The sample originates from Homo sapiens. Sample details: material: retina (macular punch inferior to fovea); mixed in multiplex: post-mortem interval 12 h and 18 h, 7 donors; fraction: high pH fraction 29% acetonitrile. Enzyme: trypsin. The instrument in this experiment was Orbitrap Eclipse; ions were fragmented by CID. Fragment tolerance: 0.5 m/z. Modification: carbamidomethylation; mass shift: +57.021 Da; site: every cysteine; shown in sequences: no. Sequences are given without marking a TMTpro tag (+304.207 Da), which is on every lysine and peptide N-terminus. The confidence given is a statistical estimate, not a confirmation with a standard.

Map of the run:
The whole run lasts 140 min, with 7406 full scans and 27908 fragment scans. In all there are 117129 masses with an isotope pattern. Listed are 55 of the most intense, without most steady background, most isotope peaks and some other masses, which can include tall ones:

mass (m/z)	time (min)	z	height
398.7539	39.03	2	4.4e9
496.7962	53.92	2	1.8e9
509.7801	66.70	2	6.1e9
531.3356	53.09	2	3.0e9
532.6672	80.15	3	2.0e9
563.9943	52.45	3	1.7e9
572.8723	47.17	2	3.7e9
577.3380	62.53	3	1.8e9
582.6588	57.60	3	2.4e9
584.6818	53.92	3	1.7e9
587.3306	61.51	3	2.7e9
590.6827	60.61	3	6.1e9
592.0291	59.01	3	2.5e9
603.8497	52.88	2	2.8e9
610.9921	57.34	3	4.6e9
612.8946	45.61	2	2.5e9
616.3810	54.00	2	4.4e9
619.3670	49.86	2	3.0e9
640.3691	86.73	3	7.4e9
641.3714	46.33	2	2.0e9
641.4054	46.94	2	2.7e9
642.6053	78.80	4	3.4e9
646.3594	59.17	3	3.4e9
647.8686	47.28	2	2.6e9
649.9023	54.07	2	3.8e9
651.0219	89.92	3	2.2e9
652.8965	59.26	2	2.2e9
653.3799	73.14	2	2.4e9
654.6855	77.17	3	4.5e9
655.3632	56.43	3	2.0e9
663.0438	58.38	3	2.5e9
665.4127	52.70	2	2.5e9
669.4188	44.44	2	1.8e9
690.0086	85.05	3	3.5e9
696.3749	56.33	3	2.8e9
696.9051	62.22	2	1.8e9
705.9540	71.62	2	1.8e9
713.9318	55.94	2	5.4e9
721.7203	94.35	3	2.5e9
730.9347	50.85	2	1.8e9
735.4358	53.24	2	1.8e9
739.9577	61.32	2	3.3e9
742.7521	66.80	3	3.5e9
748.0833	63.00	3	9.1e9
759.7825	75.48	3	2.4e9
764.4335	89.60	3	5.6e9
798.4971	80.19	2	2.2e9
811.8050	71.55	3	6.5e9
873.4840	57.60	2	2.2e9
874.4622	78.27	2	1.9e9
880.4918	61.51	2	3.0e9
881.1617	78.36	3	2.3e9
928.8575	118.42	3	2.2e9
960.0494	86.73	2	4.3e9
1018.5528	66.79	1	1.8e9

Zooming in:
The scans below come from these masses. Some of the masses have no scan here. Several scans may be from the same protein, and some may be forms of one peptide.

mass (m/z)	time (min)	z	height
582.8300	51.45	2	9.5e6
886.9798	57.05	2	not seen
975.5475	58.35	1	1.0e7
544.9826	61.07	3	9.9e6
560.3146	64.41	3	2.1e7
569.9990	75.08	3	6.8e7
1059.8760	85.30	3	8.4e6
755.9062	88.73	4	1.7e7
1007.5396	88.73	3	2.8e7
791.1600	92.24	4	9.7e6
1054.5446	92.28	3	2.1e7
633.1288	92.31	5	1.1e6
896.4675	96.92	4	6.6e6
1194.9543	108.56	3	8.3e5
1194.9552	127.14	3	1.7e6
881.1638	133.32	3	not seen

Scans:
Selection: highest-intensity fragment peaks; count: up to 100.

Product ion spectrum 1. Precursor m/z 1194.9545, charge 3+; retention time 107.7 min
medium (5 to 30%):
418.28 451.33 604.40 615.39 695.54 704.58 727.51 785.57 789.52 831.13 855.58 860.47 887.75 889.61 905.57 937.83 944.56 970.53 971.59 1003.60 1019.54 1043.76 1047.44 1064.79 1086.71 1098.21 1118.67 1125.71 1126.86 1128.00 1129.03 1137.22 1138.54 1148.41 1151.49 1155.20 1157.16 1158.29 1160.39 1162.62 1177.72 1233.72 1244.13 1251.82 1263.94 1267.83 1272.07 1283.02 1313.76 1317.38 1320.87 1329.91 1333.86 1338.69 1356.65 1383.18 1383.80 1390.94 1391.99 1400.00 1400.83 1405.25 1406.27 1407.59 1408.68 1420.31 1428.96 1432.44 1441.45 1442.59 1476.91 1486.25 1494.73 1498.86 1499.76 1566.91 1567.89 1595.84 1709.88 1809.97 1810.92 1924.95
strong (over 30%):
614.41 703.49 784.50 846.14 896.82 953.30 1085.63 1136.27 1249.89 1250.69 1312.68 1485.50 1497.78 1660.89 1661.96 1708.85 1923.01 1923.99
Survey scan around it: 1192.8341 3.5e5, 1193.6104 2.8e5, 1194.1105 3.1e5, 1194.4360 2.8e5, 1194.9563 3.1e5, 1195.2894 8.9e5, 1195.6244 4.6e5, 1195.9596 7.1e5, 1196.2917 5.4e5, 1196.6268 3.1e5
Interpretation: ISVVWNDDSSSTLTIYNANIDDAGIYK
Match probability: 0.99
From: Neural cell adhesion molecule 1 (NCAM1, P13591)
Interpreted peaks:
418.28,b1
451.33,y1
604.40,b3
614.41,y2
615.39,y2 M+1
703.49,b4
704.58,b4 M+1
727.51,y3
784.50,y4
785.57,y4 M+1
831.13,y12++
846.14,b13-H2O++
855.58,y5
887.75,y13++
889.61,b5
905.57,b14++
953.30,b15-H2O++
970.53,y6
1003.60,b6
1043.76,b16++
1085.63,y7
1086.71,y7 M+1
1118.67,b7
1136.27,b18++
1249.89,b20++
1312.68,y9
1313.76,y9 M+1
1383.80,y10
1428.96,b24++
1485.50,b25++
1494.73,b11
1497.78,y11
1498.86,y11 M+1
1566.91,b26++
1595.84,b12
1660.89,y12
1661.96,y12 M+1
1708.85,b13
1709.88,b13 M+1
1809.97,b14
1810.92,b14 M+1
1923.01,b15
1923.99,b15 M+1

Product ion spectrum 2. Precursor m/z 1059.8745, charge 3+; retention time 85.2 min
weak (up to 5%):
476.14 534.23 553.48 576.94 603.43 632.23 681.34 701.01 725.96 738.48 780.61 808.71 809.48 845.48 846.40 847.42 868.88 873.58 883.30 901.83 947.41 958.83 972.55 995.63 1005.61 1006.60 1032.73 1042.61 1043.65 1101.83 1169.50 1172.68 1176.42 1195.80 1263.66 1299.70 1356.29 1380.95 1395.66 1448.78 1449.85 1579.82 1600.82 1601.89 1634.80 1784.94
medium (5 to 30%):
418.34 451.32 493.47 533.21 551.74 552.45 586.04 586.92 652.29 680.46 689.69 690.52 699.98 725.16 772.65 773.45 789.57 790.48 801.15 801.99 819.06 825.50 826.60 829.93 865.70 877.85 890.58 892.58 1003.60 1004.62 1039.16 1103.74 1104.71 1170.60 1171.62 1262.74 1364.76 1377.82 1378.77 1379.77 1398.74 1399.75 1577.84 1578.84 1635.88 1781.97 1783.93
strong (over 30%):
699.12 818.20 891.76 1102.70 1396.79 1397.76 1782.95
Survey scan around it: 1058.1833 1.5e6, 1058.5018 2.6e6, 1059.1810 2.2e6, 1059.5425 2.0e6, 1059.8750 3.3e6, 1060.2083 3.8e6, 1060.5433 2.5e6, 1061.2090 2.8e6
Interpretation: LGQSVTLVCDAEGFPEPTM(ox)SWTK
Match probability: 0.99
From: Neural cell adhesion molecule 1 (NCAM1, P13591)
Interpreted peaks:
418.34,b1
451.32,y1
552.45,y2
553.48,y2 M+1
586.04,y7++
603.43,b3
690.52,b4
699.12,y9++
725.16,b11++
738.48,y3
772.65,y10++ or b5-NH3
789.57,b5
790.48,b5 M+1
801.15,y11++
818.20,b13++
825.50,y4
826.60,y4 M+1
865.70,y12++
873.58,b6-NH3
890.58,b6
891.76,b14++
972.55,y5
1003.60,b7
1102.70,b8
1170.60,y7
1171.62,y7 M+1
1262.74,b9
1263.66,b9 M+1
1299.70,y8
1377.82,b10
1378.77,y9-H2O
1396.79,y9
1397.76,y9 M+1
1448.78,b11
1449.85,b11 M+1
1577.84,b12
1600.82,y11
1634.80,b13
1635.88,b13 M+1
1781.97,b14
1782.95,y13-H2O
1783.93,y13-H2O M+1

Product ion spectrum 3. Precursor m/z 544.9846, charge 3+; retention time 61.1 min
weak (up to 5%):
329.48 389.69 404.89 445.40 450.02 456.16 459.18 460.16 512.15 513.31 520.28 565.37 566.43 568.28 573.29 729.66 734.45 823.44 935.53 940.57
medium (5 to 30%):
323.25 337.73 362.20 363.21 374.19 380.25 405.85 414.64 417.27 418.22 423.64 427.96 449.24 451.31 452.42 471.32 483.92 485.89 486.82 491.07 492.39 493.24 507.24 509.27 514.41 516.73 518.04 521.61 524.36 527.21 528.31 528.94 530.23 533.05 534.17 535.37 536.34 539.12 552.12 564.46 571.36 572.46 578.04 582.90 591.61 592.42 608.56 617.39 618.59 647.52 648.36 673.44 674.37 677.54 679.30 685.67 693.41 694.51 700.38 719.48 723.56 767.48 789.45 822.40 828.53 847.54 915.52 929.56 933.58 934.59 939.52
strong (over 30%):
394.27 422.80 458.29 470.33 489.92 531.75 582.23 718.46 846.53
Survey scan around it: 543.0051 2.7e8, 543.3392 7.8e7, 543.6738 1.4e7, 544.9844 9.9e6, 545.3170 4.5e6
Interpretation: SPQGLGAFTPVVR
Match probability: 0.99
From: Receptor-type tyrosine-protein phosphatase S (PTPRS, Q13332)
Interpreted peaks:
394.27,b5++
422.80,b6++
458.29,b7++
470.33,y4
509.27,y10++
531.75,b8++
539.12,prec-H2O+++
571.36,y5
572.46,y5 M+1
582.23,b9++
617.39,b3
674.37,b4
718.46,y6
719.48,y6 M+1
789.45,y7
846.53,y8
847.54,y8 M+1
915.52,b7

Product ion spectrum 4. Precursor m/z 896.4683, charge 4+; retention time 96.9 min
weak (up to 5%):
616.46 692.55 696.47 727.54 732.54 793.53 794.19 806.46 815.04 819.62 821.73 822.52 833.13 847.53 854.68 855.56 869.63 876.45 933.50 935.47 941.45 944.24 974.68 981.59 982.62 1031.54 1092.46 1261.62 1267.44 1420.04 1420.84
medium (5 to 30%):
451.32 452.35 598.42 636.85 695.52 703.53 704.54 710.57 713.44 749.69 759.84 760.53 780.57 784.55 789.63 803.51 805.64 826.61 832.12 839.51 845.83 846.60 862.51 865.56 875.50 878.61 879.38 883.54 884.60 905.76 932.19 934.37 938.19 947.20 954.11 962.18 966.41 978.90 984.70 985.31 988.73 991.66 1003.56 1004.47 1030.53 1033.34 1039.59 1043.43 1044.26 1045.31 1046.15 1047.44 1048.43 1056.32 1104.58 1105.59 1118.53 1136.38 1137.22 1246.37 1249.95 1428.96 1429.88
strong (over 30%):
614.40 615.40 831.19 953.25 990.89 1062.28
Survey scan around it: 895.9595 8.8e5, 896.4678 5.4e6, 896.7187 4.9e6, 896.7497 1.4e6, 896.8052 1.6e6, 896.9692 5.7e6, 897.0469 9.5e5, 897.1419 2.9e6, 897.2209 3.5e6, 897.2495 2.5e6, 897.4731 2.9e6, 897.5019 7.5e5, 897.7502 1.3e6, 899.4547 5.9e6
Same neutral mass as scan 1, at another charge, but 11 min earlier. The peaks in common include that scan's b18++, b20++, y1, y2, y3, y4, y5 and y12++.
Interpretation: ISVVWNDDSSSTLTIYNANIDDAGIYK
Match probability: 0.99
From: Neural cell adhesion molecule 1 (NCAM1, P13591)
Interpreted peaks:
451.32,y1
452.35,y1 M+1
614.40,y2
615.40,y2 M+1
703.53,b4
704.54,b4 M+1
727.54,y3
784.55,y4
831.19,y12++
855.56,y5
878.61,y13-H2O++
938.19,y14++
953.25,b15-H2O++
1003.56,b6
1045.31,y16++
1118.53,b7
1136.38,b18++
1249.95,b20++

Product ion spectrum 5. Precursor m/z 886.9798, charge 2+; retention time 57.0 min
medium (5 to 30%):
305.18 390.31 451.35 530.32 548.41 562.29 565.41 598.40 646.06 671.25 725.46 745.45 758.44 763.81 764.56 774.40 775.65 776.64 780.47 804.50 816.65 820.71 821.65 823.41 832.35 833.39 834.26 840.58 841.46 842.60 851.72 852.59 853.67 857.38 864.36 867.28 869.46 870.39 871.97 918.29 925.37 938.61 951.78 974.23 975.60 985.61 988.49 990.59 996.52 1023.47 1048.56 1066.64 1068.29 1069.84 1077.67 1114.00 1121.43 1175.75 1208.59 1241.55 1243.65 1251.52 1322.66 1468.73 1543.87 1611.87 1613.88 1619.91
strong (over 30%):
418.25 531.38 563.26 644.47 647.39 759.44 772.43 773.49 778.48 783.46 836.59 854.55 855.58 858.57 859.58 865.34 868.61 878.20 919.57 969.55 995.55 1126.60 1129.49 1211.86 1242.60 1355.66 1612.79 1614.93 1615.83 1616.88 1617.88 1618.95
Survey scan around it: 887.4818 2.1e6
Interpretation: LILCDECNK
Match probability: 0.99
From: Tyrosine-protein kinase BAZ1B (BAZ1B, Q9UIG0)
Interpreted peaks:
390.31,a1
418.25,b1
451.35,y1
531.38,b2
565.41,y2
644.47,b3
725.46,y3
804.50,b4
854.55,y4
855.58,y4 M+1
878.20,prec-H2O++
919.57,b5
969.55,y5
1048.56,b6
1129.49,y6
1208.59,b7
1242.60,y7
1243.65,y7 M+1
1322.66,b8
1355.66,y8

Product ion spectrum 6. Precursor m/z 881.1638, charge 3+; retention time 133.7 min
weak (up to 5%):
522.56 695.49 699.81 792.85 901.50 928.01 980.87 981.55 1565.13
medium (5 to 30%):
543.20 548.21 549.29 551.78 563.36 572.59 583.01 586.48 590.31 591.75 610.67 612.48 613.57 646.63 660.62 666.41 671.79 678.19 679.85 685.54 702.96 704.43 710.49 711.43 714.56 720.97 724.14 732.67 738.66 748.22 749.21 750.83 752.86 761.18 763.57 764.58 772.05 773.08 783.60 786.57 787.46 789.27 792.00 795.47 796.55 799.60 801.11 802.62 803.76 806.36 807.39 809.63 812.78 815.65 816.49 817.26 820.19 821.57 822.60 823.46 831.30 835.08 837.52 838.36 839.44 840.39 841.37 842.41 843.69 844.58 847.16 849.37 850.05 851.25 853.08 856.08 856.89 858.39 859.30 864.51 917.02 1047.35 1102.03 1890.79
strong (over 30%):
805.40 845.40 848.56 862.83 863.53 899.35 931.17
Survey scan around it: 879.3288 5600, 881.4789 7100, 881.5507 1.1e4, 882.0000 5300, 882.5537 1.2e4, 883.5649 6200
Interpretation: unknown

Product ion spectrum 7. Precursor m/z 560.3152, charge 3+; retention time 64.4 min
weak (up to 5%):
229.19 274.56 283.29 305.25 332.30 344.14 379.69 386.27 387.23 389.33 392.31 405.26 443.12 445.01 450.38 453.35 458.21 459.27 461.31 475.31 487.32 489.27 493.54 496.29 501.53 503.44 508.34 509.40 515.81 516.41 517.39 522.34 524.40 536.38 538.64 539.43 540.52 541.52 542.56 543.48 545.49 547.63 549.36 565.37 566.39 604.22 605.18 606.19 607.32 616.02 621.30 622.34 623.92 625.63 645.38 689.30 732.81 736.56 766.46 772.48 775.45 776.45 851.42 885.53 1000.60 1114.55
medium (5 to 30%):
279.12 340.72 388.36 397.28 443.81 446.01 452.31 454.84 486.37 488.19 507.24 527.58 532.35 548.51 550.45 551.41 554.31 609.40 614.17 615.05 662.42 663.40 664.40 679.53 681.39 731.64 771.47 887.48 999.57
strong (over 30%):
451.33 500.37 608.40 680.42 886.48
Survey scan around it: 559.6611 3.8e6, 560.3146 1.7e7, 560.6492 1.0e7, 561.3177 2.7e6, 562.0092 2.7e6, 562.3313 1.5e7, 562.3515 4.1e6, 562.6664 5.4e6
Interpretation: FGVYDIDNK
Match probability: 0.99
From: Copine-3 (CPNE3, O75131)
Interpreted peaks:
340.72,y3++
386.27,b4++
388.36,y4-H2O++
397.28,y4++
443.81,b5++
451.33,y1
454.84,y5++
500.37,b6++
509.40,b2
536.38,y6++
554.31,prec-H2O+++
565.37,y2
608.40,b3
609.40,b3 M+1
615.05,b8++
662.42,y3-H2O
663.40,y3-NH3
664.40,y3-NH3 M+1
680.42,y3
681.39,y3 M+1
771.47,b4
772.48,b4 M+1
775.45,y4-H2O
886.48,b5
887.48,b5 M+1
999.57,b6
1000.60,b6 M+1
1114.55,b7

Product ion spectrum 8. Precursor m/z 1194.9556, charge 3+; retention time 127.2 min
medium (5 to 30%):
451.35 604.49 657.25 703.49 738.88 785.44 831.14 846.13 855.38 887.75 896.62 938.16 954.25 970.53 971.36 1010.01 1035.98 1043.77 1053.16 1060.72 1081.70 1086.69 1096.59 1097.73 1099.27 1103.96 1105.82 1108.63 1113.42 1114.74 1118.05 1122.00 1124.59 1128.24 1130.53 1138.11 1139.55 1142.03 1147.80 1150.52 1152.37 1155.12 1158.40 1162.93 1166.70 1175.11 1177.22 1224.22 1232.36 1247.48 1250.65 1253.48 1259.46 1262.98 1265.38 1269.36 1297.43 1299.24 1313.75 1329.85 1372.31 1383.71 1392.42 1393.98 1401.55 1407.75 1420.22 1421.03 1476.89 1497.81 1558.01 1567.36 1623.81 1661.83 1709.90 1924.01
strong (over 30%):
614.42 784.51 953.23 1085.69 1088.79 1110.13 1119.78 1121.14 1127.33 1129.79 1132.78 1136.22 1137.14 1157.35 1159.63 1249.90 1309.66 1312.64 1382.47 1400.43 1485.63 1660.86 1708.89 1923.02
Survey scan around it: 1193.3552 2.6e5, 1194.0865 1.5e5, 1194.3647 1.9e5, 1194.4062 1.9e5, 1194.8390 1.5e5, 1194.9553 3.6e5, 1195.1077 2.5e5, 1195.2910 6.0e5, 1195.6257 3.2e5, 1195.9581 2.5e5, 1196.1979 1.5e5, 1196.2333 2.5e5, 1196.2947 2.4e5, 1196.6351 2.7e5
Same neutral mass as scan 4, at another charge, but 30 min later. The peaks in common include scan 4's b4, b18++, b20++, y1, y2, y4, y12++ and y14++.
Interpretation: ISVVWNDDSSSTLTIYNANIDDAGIYK
Match probability: 0.99
From: Neural cell adhesion molecule 1 (NCAM1, P13591)
Interpreted peaks:
451.35,y1
604.49,b3
614.42,y2
703.49,b4
784.51,y4
785.44,y4 M+1
831.14,y12++
846.13,b13-H2O++
887.75,y13++
896.62,b14-H2O++
938.16,y14++
953.23,b15-H2O++
970.53,y6
1043.77,b16++
1085.69,y7
1086.69,y7 M+1
1088.79,y17++
1127.33,b18-H2O++
1136.22,b18++
1249.90,b20++
1312.64,y9
1313.75,y9 M+1
1400.43,b23++
1407.75,b10
1485.63,b25++
1497.81,y11
1558.01,b26-H2O++
1660.86,y12
1661.83,y12 M+1
1708.89,b13
1709.90,b13 M+1
1923.02,b15
1924.01,b15 M+1

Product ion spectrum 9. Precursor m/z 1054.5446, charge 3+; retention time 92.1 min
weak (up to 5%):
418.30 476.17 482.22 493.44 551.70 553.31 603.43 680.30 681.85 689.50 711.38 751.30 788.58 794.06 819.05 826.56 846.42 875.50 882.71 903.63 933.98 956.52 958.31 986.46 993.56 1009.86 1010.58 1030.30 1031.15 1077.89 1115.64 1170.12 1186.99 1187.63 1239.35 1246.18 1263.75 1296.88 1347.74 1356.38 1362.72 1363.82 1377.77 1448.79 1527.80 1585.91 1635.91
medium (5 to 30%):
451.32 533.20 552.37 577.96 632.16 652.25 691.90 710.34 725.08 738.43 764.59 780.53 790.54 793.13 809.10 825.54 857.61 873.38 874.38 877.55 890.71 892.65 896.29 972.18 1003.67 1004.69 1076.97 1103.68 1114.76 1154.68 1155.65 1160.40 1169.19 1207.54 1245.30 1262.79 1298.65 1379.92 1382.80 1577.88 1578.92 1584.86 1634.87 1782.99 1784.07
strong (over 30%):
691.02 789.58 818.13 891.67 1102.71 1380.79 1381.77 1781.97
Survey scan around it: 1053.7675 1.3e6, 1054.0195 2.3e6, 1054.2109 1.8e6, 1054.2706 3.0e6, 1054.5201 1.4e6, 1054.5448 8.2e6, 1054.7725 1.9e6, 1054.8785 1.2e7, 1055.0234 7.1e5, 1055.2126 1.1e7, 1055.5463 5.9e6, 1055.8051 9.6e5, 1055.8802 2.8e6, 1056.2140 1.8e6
Compared with scan 2, this peptide measures about 15.99 Da lighter. The peaks in common include scan 2's b13, b13++, b14, b14++, y1, y2, y3 and y4. Moved by the same mass, divided by the ion's charge: that scan's y5 to 956.52, y7 to 1154.68, y7++ to 577.96, y9 to 1380.79, y9++ to 691.02.
Interpretation: LGQSVTLVCDAEGFPEPTMSWTK
Match probability: 0.99
From: Neural cell adhesion molecule 1 (NCAM1, P13591)
Interpreted peaks:
418.30,b1
451.32,y1
552.37,y2
553.31,y2 M+1
577.96,y7++
603.43,b3
691.02,y9++
725.08,b11++
738.43,y3
764.59,y10++
789.58,b5 or b12++
793.13,y11++
818.13,b13++
825.54,y4
826.56,y4 M+1
857.61,y12++
890.71,b6
891.67,b14++
956.52,y5
1003.67,b7
1102.71,b8
1154.68,y7
1155.65,y7 M+1
1169.19,b19++
1262.79,b9
1263.75,b9 M+1
1362.72,y9-H2O
1377.77,b10
1380.79,y9
1381.77,y9 M+1
1448.79,b11
1527.80,y10
1577.88,b12
1578.92,b12 M+1
1584.86,y11
1585.91,y11 M+1
1634.87,b13
1635.91,b13 M+1
1781.97,b14
1782.99,b14 M+1

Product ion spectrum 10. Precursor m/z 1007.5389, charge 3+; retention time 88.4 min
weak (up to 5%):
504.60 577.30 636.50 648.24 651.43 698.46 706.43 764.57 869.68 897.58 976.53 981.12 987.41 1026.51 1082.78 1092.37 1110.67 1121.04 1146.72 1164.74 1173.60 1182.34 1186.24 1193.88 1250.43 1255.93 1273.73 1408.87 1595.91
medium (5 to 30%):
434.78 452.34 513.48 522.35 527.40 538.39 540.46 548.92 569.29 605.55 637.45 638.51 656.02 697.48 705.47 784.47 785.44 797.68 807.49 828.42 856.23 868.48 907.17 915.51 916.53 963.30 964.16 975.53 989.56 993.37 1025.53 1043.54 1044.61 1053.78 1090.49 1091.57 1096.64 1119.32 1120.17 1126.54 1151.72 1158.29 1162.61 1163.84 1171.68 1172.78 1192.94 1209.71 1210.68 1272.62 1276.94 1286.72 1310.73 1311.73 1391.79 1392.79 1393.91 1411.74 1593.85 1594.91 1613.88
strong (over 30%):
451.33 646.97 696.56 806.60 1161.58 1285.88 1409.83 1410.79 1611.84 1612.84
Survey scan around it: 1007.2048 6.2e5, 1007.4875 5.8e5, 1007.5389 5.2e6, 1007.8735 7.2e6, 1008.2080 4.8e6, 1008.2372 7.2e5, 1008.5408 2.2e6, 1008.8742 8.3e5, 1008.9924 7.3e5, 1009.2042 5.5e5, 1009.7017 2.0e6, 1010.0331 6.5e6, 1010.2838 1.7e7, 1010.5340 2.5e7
Interpretation: GSQQYR(cit)ALTVPELTQQMFDAK
Match probability: 0.90
From: Tubulin beta-4B chain (TUBB4B, P68371) (or a close relative)
Interpreted peaks:
451.33,y1
452.34,y1 M+1
513.48,b6++
522.35,y2
548.92,b7++
577.30,b3
605.55,b8++
637.45,y3
656.02,b9++
696.56,b10-H2O++
705.47,b4 or b10++
784.47,y4
785.44,y4 M+1
806.60,y11++
856.23,y12++
868.48,b5
915.51,y5
1043.54,y6
1044.61,y6 M+1
1053.78,b16++
1096.64,b7
1119.32,b17++
1171.68,y7
1172.78,y7 M+1
1192.94,b18++
1209.71,b8
1210.68,b8 M+1
1272.62,y8
1273.73,y8 M+1
1285.88,b20++
1310.73,b9
1311.73,b9 M+1
1391.79,b10-H2O
1392.79,b10-H2O M+1
1409.83,b10
1410.79,b10 M+1
1593.85,y11-H2O
1594.91,y11-H2O M+1
1611.84,y11
1612.84,y11 M+1

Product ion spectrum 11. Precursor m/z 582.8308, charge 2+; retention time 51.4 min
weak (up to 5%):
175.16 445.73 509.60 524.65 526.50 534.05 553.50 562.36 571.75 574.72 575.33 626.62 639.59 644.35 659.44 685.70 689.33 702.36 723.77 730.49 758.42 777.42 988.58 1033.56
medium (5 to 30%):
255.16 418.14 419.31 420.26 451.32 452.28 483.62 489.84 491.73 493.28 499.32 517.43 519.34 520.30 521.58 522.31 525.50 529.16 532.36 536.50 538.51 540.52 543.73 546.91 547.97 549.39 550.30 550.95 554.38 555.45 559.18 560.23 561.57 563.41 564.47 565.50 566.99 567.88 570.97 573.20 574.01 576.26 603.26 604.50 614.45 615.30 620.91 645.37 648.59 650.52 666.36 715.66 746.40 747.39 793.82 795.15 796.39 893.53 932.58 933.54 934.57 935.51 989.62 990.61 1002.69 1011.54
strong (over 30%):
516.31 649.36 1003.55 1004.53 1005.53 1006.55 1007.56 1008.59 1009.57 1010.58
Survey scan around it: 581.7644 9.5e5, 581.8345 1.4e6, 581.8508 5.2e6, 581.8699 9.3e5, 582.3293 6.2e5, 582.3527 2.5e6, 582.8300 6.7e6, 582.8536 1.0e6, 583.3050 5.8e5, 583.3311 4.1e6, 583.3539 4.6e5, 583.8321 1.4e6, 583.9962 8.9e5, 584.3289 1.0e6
Interpretation: NMVPFPR
Match probability: 0.80
From: Tubulin beta-4B chain (TUBB4B, P68371) (or a close relative), if the peptide is right
Interpreted peaks:
175.16,y1
255.16,y2-NH3
419.31,b1 or y3
499.32,y4-NH3
516.31,y4
517.43,y4 M+1
522.31,a2
532.36,b2-H2O
550.30,b2
574.01,prec-H2O++
649.36,b3
650.52,b3 M+1
746.40,y6 or b4
893.53,b5

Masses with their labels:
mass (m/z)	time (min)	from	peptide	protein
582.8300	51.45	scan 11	NMVPFPR (uncertain)	TUBB4B (or a close relative), if the peptide is right
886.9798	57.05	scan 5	LILCDECNK	BAZ1B
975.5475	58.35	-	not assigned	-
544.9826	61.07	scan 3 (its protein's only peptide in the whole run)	SPQGLGAFTPVVR	PTPRS (rests on one peptide)
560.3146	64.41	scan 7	FGVYDIDNK	CPNE3
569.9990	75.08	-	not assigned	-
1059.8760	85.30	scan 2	LGQSVTLVCDAEGFPEPTM(ox)SWTK	NCAM1
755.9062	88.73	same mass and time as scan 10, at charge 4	GSQQYR(cit)ALTVPELTQQMFDAK	TUBB4B (or a close relative)
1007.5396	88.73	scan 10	GSQQYR(cit)ALTVPELTQQMFDAK	TUBB4B (or a close relative)
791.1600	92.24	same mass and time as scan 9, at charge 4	LGQSVTLVCDAEGFPEPTMSWTK	NCAM1
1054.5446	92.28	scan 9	LGQSVTLVCDAEGFPEPTMSWTK	NCAM1
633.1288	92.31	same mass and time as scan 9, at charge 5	LGQSVTLVCDAEGFPEPTMSWTK	NCAM1
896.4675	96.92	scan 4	ISVVWNDDSSSTLTIYNANIDDAGIYK	NCAM1
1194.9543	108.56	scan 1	ISVVWNDDSSSTLTIYNANIDDAGIYK	NCAM1
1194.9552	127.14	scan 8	ISVVWNDDSSSTLTIYNANIDDAGIYK	NCAM1
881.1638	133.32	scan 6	not assigned	-

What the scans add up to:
- Scans 1, 2, 4, 8 and 9: 2 peptides of Neural cell adhesion molecule 1 (NCAM1, P13591). These scans cover residues 69-95 and 227-249 of its 858 residues.